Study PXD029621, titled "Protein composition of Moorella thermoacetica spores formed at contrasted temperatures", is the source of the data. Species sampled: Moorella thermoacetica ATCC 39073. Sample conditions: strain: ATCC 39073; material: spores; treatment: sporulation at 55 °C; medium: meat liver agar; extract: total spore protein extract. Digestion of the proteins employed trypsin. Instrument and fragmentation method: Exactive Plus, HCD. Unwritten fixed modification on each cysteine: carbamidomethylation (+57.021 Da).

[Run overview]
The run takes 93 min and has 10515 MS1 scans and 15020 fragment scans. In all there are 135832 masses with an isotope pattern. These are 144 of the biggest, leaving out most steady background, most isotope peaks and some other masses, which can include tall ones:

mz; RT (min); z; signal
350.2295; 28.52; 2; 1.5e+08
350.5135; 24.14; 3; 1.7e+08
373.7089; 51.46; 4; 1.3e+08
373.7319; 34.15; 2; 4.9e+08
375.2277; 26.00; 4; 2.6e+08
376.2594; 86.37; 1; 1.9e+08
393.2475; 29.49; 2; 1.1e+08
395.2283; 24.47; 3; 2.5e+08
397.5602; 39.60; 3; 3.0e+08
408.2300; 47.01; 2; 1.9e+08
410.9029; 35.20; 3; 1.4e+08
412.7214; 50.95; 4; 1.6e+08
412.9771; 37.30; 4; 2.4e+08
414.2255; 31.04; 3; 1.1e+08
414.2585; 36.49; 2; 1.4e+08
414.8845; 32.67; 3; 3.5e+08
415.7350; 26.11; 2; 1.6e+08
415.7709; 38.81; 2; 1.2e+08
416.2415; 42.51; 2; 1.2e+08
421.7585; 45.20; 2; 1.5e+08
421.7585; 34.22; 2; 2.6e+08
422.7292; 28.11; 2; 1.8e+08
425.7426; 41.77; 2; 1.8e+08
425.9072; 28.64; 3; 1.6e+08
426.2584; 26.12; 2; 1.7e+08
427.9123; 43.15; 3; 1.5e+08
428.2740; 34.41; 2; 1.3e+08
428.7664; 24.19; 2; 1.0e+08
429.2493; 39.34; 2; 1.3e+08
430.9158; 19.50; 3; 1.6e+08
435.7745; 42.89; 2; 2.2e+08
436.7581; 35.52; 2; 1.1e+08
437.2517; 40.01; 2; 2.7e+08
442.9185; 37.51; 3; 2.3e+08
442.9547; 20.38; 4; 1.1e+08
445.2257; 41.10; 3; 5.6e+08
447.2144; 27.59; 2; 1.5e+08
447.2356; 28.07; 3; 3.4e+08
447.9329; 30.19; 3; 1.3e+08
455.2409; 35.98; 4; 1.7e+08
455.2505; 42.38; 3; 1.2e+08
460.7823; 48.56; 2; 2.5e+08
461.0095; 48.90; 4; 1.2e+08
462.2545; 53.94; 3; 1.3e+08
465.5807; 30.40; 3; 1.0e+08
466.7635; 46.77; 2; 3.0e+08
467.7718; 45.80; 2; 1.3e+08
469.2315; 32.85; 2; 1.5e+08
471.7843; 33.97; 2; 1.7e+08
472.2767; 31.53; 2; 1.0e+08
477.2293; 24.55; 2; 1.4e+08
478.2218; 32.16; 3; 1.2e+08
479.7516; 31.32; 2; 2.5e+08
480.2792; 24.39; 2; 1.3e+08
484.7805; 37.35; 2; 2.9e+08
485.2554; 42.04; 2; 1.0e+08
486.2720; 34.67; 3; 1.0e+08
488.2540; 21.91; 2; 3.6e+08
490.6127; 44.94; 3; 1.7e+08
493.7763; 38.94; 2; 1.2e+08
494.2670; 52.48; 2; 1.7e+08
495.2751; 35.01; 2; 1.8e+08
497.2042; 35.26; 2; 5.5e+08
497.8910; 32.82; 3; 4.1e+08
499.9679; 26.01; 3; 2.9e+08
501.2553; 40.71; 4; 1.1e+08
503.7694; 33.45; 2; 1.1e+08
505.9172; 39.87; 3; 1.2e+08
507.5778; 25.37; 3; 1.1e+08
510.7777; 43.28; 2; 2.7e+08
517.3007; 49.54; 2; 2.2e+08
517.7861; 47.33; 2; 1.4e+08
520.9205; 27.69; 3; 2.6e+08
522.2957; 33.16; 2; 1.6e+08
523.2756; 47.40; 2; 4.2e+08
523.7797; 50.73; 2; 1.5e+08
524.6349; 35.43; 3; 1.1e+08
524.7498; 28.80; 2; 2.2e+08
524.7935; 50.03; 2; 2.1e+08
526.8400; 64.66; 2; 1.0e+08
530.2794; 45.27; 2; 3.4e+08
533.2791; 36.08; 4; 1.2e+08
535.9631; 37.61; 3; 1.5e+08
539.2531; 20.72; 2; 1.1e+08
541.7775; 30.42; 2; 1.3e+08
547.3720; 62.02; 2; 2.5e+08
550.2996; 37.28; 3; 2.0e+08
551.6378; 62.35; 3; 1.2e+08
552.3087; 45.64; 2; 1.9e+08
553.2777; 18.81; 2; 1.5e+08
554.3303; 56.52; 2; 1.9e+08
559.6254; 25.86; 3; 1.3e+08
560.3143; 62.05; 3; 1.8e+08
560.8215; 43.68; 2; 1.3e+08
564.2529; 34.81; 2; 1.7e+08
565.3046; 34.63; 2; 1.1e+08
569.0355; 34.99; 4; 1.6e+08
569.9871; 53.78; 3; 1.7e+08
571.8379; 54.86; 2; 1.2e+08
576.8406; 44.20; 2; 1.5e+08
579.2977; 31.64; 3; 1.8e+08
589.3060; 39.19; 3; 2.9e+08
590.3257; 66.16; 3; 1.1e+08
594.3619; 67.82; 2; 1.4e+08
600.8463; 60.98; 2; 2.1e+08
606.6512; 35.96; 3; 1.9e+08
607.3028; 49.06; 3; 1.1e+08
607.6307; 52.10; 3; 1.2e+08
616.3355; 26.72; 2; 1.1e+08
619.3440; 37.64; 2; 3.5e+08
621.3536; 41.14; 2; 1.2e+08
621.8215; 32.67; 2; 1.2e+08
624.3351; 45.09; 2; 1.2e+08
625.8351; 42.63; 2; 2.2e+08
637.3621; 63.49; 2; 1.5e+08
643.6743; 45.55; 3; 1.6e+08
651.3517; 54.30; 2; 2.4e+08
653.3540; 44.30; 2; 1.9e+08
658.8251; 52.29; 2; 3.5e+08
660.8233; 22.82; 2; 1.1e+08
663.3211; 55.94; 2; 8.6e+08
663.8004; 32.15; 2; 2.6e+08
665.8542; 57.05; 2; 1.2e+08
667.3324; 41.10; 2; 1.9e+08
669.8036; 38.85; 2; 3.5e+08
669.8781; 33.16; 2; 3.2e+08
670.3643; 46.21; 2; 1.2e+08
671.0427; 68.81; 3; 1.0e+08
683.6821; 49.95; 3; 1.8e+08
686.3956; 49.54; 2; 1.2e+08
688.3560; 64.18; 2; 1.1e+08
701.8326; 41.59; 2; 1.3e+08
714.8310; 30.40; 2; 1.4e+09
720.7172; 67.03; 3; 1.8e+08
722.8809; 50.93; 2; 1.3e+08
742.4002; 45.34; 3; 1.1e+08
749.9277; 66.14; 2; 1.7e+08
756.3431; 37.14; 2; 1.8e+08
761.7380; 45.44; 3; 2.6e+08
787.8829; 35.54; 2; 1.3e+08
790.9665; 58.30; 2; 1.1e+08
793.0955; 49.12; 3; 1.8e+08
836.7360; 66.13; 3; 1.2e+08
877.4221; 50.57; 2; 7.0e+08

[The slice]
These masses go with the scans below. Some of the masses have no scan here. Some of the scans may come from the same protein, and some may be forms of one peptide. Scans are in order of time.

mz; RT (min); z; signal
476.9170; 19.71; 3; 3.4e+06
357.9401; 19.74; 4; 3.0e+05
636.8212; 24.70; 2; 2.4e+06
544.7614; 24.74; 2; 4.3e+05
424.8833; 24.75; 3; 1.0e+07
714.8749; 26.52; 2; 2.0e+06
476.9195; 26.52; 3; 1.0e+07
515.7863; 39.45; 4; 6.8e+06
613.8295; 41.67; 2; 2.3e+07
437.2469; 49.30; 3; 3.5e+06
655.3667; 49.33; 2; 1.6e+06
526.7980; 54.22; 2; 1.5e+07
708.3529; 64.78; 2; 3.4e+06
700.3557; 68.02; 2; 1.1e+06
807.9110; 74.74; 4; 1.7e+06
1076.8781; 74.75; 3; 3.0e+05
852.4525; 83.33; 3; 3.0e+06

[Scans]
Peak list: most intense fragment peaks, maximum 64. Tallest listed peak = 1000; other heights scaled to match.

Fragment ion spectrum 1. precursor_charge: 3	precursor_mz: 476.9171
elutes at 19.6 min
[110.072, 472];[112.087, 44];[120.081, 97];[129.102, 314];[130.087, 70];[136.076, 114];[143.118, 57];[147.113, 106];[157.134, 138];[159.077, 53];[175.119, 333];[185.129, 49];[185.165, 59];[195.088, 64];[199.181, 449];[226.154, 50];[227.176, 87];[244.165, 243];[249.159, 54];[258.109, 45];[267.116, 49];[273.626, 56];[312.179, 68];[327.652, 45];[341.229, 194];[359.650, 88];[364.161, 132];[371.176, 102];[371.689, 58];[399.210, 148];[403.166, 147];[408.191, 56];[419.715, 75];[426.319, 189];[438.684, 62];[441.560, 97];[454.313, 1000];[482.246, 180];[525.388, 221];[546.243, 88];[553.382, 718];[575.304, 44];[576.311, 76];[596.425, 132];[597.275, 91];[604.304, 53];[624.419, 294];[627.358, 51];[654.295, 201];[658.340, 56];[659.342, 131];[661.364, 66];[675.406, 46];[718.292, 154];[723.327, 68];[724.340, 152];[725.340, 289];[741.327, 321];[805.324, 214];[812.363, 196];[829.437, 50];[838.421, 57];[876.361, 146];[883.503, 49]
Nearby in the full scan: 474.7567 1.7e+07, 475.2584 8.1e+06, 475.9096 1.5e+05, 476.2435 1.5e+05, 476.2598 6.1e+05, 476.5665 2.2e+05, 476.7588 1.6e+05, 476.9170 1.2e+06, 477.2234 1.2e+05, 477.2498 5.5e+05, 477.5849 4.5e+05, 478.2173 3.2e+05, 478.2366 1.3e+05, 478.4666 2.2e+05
Ions assigned:
175.119,y1 +R
312.179,y2 +H
399.210,y3 +S
546.243,y4 +M[Oxidation]
273.626,y4++
718.292,y6 +GD
359.650,y6++
805.324,y7 +S
403.166,y7++
876.361,y8 +A
438.684,y8++
341.229,b3 +RAL
454.313,b4 +L
553.382,b5 +V
624.419,b6 +A
883.503,b9 +SGD
482.246,y4-CH4SO
597.275,y5-CH4SO
654.295,y6-CH4SO
327.652,y6-CH4SO++
741.327,y7-CH4SO
812.363,y8-CH4SO
426.319,a4
525.388,a5
596.425,a6
157.134,int. AL-CO
159.077,int. AS
185.129,int. AL
199.181,int. LL-CO
227.176,int. LL
110.072,imm H
112.087,imm R-NH3
Assignment: RALLVASGDM[Oxidation]SHR 99%

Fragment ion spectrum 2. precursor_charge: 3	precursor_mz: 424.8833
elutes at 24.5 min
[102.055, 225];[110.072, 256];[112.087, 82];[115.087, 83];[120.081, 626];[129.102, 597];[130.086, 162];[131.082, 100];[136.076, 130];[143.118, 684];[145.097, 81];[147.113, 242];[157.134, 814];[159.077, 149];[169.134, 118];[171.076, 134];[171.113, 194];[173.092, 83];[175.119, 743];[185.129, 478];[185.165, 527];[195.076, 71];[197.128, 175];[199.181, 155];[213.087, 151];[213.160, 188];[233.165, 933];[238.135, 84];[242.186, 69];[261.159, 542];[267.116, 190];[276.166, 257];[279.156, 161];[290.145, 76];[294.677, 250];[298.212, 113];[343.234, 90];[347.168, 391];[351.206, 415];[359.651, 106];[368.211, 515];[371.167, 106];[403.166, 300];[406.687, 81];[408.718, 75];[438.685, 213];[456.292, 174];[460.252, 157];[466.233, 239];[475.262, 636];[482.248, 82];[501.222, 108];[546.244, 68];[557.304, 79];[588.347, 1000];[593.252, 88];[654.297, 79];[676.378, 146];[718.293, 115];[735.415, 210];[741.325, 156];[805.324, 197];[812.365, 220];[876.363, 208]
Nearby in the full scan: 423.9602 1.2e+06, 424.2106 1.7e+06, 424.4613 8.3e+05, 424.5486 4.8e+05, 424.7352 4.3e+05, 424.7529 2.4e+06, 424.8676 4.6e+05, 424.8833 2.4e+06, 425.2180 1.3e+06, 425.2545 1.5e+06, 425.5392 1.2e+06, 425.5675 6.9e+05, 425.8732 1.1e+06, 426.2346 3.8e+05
Against scan 1, this peptide measures about 156.10 Da lighter. The peaks in common include scan 1's y1, y4, y6, y6++, y7, y7++, y8 and y8++. Shifted by that mass: scan 1's b3 to 185.129 (b2 here), b4 to 298.212 (b3 here).
Ions assigned:
175.119,y1 +R
546.244,y4 +M[Oxidation]SH
718.293,y6 +GD
359.651,y6++
805.324,y7 +S
403.166,y7++
876.363,y8 +A
438.685,y8++
185.129,b2 +AL
298.212,b3 +L
482.248,y4-CH4SO
654.297,y6-CH4SO
741.325,y7-CH4SO
371.167,y7-CH4SO++
812.365,y8-CH4SO
406.687,y8-CH4SO++
157.134,a2
110.072,imm H
112.087,imm R-NH3
Assignment: ALLVASGDM[Oxidation]SHR 99%
Apparently also in the isolation window: LFLKGDR (2+, m/z 424.75): b2 261.159, y2 290.145, y3 347.168, y4 475.262, y5 588.347, y6 735.415

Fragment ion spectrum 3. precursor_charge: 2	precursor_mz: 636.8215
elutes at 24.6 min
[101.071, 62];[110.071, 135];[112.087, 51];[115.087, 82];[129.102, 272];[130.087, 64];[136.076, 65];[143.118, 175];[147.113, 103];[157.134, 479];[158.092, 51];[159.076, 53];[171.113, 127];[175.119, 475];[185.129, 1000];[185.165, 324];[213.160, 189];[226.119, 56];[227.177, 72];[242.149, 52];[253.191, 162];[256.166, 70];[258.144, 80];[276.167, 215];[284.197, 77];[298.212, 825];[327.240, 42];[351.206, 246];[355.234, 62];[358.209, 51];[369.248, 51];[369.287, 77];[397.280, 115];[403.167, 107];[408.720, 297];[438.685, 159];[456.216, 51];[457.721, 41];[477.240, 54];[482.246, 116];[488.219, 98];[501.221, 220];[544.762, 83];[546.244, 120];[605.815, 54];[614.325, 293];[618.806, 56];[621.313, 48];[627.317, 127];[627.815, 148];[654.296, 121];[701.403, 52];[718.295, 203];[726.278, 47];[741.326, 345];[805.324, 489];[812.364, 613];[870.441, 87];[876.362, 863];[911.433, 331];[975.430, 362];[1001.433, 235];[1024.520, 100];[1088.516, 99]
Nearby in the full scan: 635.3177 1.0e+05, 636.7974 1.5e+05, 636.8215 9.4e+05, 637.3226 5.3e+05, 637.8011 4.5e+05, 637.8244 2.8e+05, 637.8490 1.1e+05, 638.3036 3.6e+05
Same neutral mass as scan 2, at another charge and at about the same time. Recurring here: that scan's b3, y1, y4, y6, y7, y7++, y8 and y8++.
Ions assigned:
175.119,y1 +R
546.244,y4 +M[Oxidation]SH
718.295,y6 +GD
805.324,y7 +S
403.167,y7++
876.362,y8 +A
438.685,y8++
975.430,y9 +V
488.219,y9++
1088.516,y10 +L
544.762,y10++
185.129,b2 +AL
298.212,b3 +L
397.280,b4 +V
158.092,y1-NH3
482.246,y4-CH4SO
654.296,y6-CH4SO
741.326,y7-CH4SO
812.364,y8-CH4SO
911.433,y9-CH4SO
1024.520,y10-CH4SO
157.134,a2
369.287,a4
627.815,precursor-H2O++
143.118,int. VA-CO
159.076,int. AS
171.113,int. VA
185.165,int. LV-CO
213.160,int. LV
227.177,int. LL
258.144,int. VAS
284.197,int. LVA
110.071,imm H
112.087,imm R-NH3
Assignment: ALLVASGDM[Oxidation]SHR 99%

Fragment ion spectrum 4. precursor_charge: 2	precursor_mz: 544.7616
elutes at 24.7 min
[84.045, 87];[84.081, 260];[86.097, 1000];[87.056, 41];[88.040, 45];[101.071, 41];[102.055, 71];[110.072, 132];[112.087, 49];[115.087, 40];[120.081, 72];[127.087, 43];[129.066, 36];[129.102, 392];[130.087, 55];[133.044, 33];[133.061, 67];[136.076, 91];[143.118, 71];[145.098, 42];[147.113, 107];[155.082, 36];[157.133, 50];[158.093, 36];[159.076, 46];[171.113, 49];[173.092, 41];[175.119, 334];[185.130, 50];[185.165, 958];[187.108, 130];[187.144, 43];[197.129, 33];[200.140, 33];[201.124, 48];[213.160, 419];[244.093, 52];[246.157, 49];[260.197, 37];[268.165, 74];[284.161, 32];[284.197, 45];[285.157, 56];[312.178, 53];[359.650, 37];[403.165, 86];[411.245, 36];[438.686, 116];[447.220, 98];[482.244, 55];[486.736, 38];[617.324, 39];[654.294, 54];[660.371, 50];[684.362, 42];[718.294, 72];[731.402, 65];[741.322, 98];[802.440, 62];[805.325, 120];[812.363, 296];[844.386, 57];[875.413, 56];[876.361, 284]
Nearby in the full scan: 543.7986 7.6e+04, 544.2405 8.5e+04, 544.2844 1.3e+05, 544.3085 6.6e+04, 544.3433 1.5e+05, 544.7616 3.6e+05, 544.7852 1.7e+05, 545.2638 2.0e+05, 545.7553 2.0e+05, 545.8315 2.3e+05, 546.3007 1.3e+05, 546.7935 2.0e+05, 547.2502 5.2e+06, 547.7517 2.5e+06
Compared with scan 2, the neutral mass is about 184.12 Da lighter. The two peak together, so the shorter may have broken off the longer in the ion source. The peaks in common include that scan's y1, y6, y6++, y7, y7++, y8 and y8++.
Ions assigned:
175.119,y1 +R
312.178,y2 +H
718.294,y6
359.650,y6++
805.325,y7 +S
403.165,y7++
876.361,y8 +A
438.686,y8++
213.160,b2 +LV
284.197,b3 +A
158.093,y1-NH3
482.244,y4-CH4SO
654.294,y6-CH4SO
741.322,y7-CH4SO
812.363,y8-CH4SO
185.165,a2
143.118,int. VA-CO
159.076,int. AS
171.113,int. VA
86.097,imm L/I
88.040,imm D
110.072,imm H
112.087,imm R-NH3
Assignment: LVASGDM[Oxidation]SHR 98%

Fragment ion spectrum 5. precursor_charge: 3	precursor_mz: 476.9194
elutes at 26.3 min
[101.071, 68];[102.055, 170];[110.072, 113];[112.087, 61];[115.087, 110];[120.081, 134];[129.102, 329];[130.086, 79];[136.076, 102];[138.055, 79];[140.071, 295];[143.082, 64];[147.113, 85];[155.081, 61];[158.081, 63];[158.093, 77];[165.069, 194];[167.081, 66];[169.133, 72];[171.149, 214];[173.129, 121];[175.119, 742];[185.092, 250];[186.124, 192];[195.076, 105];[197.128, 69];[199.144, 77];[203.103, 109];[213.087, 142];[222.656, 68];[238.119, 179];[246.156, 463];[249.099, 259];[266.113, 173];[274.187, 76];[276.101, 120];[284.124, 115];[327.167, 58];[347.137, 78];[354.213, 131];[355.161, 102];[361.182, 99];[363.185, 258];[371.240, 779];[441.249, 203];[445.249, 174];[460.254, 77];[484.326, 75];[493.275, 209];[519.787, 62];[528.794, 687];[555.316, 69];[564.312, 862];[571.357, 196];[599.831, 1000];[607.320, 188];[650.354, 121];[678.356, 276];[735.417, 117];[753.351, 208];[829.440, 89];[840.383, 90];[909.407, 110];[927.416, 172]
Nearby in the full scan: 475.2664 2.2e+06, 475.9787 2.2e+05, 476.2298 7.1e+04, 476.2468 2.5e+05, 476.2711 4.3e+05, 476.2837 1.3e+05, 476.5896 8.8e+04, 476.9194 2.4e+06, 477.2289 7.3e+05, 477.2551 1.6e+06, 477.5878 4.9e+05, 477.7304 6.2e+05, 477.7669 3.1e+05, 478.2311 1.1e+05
Ions assigned:
175.119,y1 +R
274.187,y2 +V
371.240,y3 +P
186.124,y3++
484.326,y4 +L
571.357,y5 +S
829.440,y7 +EE
493.275,y8++ +R
528.794,y9++ +A
564.312,y10++ +A
599.831,y11++ +A
650.354,y12++ +T
158.093,y1-NH3
354.213,y3-NH3
519.787,y9-H2O++
213.087,b2-H2O
284.124,b3-H2O
355.161,b4-H2O
840.383,b8-H2O
927.416,b9-H2O
102.055,a1
203.103,a2
115.087,int. AA-CO
143.082,int. AA
169.133,int. PV-CO
197.128,int. PV
112.087,imm R-NH3
Assignment: ETAAAREESLPVR 99%

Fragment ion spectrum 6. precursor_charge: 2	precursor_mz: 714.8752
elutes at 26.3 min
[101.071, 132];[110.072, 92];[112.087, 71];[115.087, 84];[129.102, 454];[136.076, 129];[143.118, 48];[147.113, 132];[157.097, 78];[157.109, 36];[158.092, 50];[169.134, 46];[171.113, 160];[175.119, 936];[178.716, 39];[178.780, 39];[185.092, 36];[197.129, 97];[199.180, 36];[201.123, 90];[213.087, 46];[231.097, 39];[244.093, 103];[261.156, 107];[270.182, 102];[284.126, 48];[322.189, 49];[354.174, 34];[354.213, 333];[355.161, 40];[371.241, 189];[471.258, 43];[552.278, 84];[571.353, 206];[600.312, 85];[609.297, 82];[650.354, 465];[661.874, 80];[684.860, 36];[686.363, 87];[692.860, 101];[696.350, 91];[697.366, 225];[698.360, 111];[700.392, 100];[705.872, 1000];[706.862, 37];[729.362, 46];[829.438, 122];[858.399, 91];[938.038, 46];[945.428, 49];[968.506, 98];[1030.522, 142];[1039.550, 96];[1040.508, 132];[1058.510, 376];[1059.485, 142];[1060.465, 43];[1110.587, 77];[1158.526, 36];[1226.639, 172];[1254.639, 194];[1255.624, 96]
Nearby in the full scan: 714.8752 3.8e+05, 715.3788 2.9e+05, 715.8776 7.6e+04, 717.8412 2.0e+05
Same neutral mass as scan 5, at another charge and at about the same time. The peaks in common include scan 5's y1, y3, y5, y7 and y12++.
Ions assigned:
175.119,y1 +R
371.241,y3 +PV
571.353,y5 +SL
700.392,y6 +E
829.438,y7 +E
650.354,y12++
231.097,b2 +ET
600.312,b6
729.362,b7 +E
858.399,b8 +E
945.428,b9 +S
1058.510,b10 +L
1254.639,b12 +PV
157.109,y1-H2O
158.092,y1-NH3
354.213,y3-NH3
968.506,y8-NH3
1039.550,y9-NH3
1110.587,y10-NH3
213.087,b2-H2O
284.126,b3-H2O
355.161,b4-H2O
1040.508,b10-H2O
1030.522,a10
1226.639,a12
705.872,precursor-H2O++
169.134,int. PV-CO
197.129,int. PV
201.123,int. SL
112.087,imm R-NH3
Assignment: ETAAAREESLPVR 99%

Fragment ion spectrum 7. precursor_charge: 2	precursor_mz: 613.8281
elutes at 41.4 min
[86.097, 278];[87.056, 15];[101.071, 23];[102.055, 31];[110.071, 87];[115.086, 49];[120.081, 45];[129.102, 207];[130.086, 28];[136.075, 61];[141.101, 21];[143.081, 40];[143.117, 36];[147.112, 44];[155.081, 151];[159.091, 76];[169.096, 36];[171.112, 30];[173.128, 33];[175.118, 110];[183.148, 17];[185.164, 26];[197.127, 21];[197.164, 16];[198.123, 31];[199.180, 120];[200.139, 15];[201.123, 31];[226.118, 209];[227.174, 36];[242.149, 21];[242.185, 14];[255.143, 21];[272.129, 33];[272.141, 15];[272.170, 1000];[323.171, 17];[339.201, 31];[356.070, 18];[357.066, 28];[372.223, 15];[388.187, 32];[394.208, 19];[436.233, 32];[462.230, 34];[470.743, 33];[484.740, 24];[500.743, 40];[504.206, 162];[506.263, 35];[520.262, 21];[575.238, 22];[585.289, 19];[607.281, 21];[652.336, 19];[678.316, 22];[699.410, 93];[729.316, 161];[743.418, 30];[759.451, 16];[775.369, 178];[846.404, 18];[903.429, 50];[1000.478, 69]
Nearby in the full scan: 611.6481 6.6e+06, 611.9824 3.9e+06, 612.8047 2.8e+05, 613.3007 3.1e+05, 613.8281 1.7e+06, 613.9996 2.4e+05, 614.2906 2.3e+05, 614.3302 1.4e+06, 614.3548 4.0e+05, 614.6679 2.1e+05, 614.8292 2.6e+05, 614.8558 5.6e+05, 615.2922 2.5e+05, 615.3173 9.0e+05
Ions assigned:
175.118,y1 +R
272.170,y2 +P
607.281,y5 +GYD
678.316,y6 +A
775.369,y7 +P
388.187,y7++
846.404,y8 +A
903.429,y9 +G
1000.478,y10 +P
500.743,y10++
227.174,b2 +LL
255.143,y2-NH3
199.180,a2
141.101,int. AP-CO
155.081,int. PG
169.096,int. AP
226.118,int. PGA
323.171,int. PGAP
339.201,int. LPGA
394.208,int. PGAPA
504.206,int. PAGYD
86.097,imm L/I
136.075,imm Y
Assignment: LLPGAPAGYDPR 99%

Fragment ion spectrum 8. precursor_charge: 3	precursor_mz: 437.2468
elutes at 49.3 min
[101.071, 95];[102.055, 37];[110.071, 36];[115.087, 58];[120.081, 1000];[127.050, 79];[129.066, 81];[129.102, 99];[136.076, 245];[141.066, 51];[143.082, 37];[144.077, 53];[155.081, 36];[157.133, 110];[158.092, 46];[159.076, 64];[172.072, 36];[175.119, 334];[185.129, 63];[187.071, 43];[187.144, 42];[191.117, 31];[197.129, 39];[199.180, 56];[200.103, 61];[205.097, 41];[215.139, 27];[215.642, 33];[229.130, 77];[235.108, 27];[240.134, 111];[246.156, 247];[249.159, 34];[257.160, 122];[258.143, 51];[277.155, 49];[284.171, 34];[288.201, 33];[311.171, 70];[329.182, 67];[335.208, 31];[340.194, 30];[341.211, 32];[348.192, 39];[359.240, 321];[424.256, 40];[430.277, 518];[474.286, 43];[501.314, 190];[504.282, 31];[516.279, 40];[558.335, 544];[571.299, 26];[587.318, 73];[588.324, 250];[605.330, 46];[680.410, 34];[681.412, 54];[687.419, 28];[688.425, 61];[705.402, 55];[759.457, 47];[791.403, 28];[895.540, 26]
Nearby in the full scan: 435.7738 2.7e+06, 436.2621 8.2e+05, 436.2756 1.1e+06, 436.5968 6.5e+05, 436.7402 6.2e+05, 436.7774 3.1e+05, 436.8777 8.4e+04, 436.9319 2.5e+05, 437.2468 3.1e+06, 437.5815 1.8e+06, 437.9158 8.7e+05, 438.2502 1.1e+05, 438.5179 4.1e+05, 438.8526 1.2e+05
Ions assigned:
175.119,y1 +R
246.156,y2 +A
359.240,y3 +L
430.277,y4 +A
215.642,y4++
501.314,y5 +A
558.335,y6 +G
705.402,y7 +F
258.143,b2 +EK
605.330,b5 +LYA
158.092,y1-NH3
229.130,y2-NH3
240.134,b2-H2O
516.279,b4-H2O
587.318,b5-H2O
791.403,b7-H2O
102.055,a1
101.071,int. GA-CO
115.087,int. AA-CO
129.066,int. GA
143.082,int. AA
157.133,int. AL-CO
185.129,int. AL
200.103,int. GAA
205.097,int. FG
235.108,int. YA
249.159,int. LY-CO
277.155,int. LY
348.192,int. LYA
120.081,imm F
136.076,imm Y
Assignment: EKLYAFGAALAR 99%

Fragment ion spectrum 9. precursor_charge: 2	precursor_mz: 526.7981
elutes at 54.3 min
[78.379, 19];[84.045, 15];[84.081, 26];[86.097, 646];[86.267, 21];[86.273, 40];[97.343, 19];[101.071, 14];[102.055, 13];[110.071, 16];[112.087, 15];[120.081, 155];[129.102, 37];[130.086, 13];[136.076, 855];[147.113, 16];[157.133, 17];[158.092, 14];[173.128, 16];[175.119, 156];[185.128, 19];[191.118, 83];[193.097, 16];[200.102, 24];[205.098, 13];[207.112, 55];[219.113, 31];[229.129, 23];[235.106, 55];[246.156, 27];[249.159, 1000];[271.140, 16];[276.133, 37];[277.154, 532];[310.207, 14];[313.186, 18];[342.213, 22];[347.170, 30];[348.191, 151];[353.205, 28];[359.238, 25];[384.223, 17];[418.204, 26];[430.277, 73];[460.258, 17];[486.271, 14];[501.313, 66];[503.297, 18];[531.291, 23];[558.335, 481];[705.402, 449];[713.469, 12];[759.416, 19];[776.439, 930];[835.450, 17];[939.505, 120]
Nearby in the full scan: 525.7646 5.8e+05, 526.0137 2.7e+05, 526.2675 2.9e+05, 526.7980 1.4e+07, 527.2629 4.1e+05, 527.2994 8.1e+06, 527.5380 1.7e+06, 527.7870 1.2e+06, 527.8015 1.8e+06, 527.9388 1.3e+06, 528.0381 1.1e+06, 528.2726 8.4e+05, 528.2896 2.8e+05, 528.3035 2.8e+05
Against scan 8, the neutral mass is about 257.14 Da lighter. The peaks in common include scan 8's y1, y2, y3, y4, y5, y6 and y7. Shifted by that mass: scan 8's b5 to 348.191 (b3 here).
Ions assigned:
175.119,y1 +R
246.156,y2 +A
359.238,y3 +L
430.277,y4 +A
501.313,y5 +A
558.335,y6 +G
705.402,y7 +F
353.205,y7++
776.439,y8 +A
939.505,y9 +Y
277.154,b2 +LY
348.191,b3 +A
158.092,y1-NH3
229.129,y2-NH3
342.213,y3-NH3
759.416,y8-NH3
249.159,a2
157.133,int. AL-CO
185.128,int. AL
191.118,int. AF-CO
200.102,int. GAA
205.098,int. FG
207.112,int. YA-CO
219.113,int. AF
235.106,int. YA
276.133,int. AFG
313.186,int. GAAL
347.170,int. AFGA
86.097,imm L/I
112.087,imm R-NH3
120.081,imm F
136.076,imm Y
Assignment: LYAFGAALAR 99%

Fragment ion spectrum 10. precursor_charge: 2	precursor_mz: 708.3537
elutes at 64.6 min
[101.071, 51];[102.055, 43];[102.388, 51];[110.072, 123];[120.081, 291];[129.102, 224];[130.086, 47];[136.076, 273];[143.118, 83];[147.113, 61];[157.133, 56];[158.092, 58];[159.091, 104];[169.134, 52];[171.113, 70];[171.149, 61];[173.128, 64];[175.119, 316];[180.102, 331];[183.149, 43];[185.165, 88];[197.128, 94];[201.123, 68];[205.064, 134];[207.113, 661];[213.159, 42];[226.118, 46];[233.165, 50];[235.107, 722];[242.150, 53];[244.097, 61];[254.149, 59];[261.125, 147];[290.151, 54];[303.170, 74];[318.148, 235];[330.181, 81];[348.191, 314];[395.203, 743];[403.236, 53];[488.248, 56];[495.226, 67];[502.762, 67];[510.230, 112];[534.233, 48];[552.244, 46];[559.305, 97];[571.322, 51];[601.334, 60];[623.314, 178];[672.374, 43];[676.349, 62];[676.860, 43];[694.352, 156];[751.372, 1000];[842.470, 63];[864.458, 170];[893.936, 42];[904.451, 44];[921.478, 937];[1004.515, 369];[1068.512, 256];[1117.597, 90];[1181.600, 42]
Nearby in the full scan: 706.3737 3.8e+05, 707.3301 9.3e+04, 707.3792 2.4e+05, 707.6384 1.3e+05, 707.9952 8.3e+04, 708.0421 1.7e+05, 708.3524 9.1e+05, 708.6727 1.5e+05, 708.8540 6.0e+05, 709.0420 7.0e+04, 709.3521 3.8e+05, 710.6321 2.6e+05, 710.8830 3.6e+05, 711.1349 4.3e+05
Ions assigned:
175.119,y1 +R
395.203,y3 +GY
510.230,y4 +D
623.314,y5 +L
694.352,y6 +A
751.372,y7 +G
864.458,y8 +L
921.478,y9 +G
1068.512,y10 +M[Oxidation]
1181.600,y11 +I
235.107,b2 +SF
348.191,b3 +I
495.226,b4 +M[Oxidation]
552.244,b5 +G
158.092,y1-NH3
904.451,y9-NH3
1004.515,y10-CH4SO
1117.597,y11-CH4SO
330.181,b3-H2O
488.248,b5-CH4SO
534.233,b5-H2O
601.334,b6-CH4SO
842.470,b9-CH4SO
207.113,a2
676.349,precursor-CH4SO++
143.118,int. GL-CO
171.113,int. GL
205.064,int. M[Oxidation]G
242.150,int. LGA
261.125,int. IM[Oxidation]
318.148,int. IM[Oxidation]G
120.081,imm F
136.076,imm Y
Assignment: SFIM[Oxidation]GLGALDGYR 99%

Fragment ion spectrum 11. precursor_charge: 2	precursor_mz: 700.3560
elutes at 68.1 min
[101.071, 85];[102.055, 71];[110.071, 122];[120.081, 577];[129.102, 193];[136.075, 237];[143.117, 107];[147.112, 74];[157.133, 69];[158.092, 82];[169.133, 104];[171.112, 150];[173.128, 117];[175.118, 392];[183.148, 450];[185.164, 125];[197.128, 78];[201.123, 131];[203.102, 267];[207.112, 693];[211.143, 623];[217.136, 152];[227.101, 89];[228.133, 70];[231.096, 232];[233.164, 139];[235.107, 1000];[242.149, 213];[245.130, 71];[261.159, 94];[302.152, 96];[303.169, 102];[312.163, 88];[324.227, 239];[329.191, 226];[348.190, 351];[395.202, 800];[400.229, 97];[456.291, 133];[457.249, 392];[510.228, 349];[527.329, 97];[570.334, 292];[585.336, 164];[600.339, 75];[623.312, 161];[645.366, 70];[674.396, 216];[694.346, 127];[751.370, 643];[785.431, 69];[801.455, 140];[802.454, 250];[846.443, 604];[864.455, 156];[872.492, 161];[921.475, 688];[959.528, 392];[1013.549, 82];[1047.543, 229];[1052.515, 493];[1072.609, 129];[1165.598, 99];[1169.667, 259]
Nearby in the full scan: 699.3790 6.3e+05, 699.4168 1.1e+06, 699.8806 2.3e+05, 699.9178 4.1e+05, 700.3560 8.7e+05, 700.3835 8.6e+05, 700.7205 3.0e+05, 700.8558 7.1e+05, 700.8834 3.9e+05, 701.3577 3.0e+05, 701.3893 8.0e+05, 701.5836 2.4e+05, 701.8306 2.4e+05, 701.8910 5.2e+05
Relative to scan 10, this peptide measures about 16.00 Da lighter. The peaks in common include scan 10's y1, y3, y4, y5, y6, y7, y8 and y9. Shifted by that mass: that scan's y10 to 1052.515, y11 to 1165.598.
Ions assigned:
175.118,y1 +R
395.202,y3 +GY
510.228,y4 +D
623.312,y5 +L
694.346,y6 +A
751.370,y7 +G
864.455,y8 +L
921.475,y9 +G
1052.515,y10 +M
1165.598,y11 +I
235.107,b2 +SF
348.190,b3 +I
158.092,y1-NH3
846.443,y8-H2O
207.112,a2
143.117,int. GL-CO
171.112,int. GL
217.136,int. IM-CO
228.133,int. GLG
233.164,int. FI-CO
242.149,int. LGA
245.130,int. IM
261.159,int. FI
302.152,int. IMG
120.081,imm F
136.075,imm Y
Assignment: SFIMGLGALDGYR 99%
Apparently also in the isolation window: EALARPDLFNAVQFAPAIR (3+, m/z 700.39): y4 456.291, y5 527.329, y6 674.396, y7 802.454

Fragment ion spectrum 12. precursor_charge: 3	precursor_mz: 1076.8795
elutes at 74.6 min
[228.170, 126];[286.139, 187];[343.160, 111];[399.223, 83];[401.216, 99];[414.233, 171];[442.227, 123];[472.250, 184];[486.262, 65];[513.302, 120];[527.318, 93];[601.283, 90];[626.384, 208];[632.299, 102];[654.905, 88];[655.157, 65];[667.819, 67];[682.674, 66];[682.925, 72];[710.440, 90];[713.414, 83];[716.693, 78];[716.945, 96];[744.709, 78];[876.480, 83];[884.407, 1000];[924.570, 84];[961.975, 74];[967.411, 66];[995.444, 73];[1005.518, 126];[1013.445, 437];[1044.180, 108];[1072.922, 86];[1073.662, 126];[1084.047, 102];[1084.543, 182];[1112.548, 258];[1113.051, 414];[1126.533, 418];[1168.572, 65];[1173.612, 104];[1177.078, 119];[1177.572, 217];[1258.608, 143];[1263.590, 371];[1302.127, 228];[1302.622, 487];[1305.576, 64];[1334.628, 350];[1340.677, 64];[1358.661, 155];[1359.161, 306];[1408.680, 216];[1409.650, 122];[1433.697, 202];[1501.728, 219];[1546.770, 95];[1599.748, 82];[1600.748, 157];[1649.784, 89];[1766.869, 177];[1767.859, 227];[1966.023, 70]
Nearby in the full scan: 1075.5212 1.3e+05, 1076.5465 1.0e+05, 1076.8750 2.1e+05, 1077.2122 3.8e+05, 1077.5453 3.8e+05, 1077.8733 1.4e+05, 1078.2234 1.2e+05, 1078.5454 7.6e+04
Ions assigned:
401.216,y3 +PER
472.250,y4 +A
884.407,y8
1013.445,y9 +E
1126.533,y10 +L
1263.590,y11 +H
632.299,y11++
1334.628,y12 +A
667.819,y12++
1433.697,y13 +V
1546.770,y14 +L
1766.869,y16 +GY
961.975,y18++ +GV
1084.047,y20++ +PF
1112.548,y21++ +G
1177.078,y22++ +E
1258.608,y23++ +Y
1302.127,y24++ +S
1358.661,y25++ +L
228.170,b2 +VK
414.233,b4 +GE
513.302,b5 +V
626.384,b6 +L
713.414,b7 +S
876.480,b8 +Y
1005.518,b9 +E
1966.023,b19
995.444,y9-H2O
286.139,int. GEV
399.223,int. GEVL
1084.543,y20++ isotope
1113.051,y21++ isotope
1177.572,y22++ isotope
1302.622,y24++ isotope
1359.161,y25++ isotope
1767.859,y16 isotope
Assignment: VKGEVLSYEGPFGVGYLVAHLEPGEEAPER 99%

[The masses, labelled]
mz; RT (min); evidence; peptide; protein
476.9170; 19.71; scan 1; RALLVASGDM[Oxidation]SHR; Extradiol ring-cleavage dioxygenase, class III enzyme, subunit B (Q2RG57)
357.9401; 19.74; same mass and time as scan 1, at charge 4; RALLVASGDM[Oxidation]SHR; Extradiol ring-cleavage dioxygenase, class III enzyme, subunit B (Q2RG57)
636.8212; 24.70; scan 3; ALLVASGDM[Oxidation]SHR; Extradiol ring-cleavage dioxygenase, class III enzyme, subunit B (Q2RG57)
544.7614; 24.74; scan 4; LVASGDM[Oxidation]SHR; Extradiol ring-cleavage dioxygenase, class III enzyme, subunit B (Q2RG57)
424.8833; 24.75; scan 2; ALLVASGDM[Oxidation]SHR; Extradiol ring-cleavage dioxygenase, class III enzyme, subunit B (Q2RG57)
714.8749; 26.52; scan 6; ETAAAREESLPVR; Extradiol ring-cleavage dioxygenase, class III enzyme, subunit B (Q2RG57)
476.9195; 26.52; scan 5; ETAAAREESLPVR; Extradiol ring-cleavage dioxygenase, class III enzyme, subunit B (Q2RG57)
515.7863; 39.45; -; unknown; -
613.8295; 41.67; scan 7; LLPGAPAGYDPR; Extradiol ring-cleavage dioxygenase, class III enzyme, subunit B (Q2RG57)
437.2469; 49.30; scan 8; EKLYAFGAALAR; Extradiol ring-cleavage dioxygenase, class III enzyme, subunit B (Q2RG57)
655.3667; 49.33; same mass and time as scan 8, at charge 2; EKLYAFGAALAR; Extradiol ring-cleavage dioxygenase, class III enzyme, subunit B (Q2RG57)
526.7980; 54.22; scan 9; LYAFGAALAR; Extradiol ring-cleavage dioxygenase, class III enzyme, subunit B (Q2RG57)
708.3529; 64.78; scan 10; SFIM[Oxidation]GLGALDGYR; Extradiol ring-cleavage dioxygenase, class III enzyme, subunit B (Q2RG57)
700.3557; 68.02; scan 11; SFIMGLGALDGYR; Extradiol ring-cleavage dioxygenase, class III enzyme, subunit B (Q2RG57)
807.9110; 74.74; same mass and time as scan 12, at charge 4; VKGEVLSYEGPFGVGYLVAHLEPGEEAPER; Extradiol ring-cleavage dioxygenase, class III enzyme, subunit B (Q2RG57)
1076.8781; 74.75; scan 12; VKGEVLSYEGPFGVGYLVAHLEPGEEAPER; Extradiol ring-cleavage dioxygenase, class III enzyme, subunit B (Q2RG57)
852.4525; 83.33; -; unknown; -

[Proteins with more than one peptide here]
- Scans 1, 2, 3, 4, 5, 6, 7, 8, 9, 10, 11 and 12: 9 peptides of Extradiol ring-cleavage dioxygenase, class III enzyme, subunit B (Moth_2295, Q2RG57). These scans cover residues 157-168, 176-200, 238-280 and 286-298 of its 459 residues.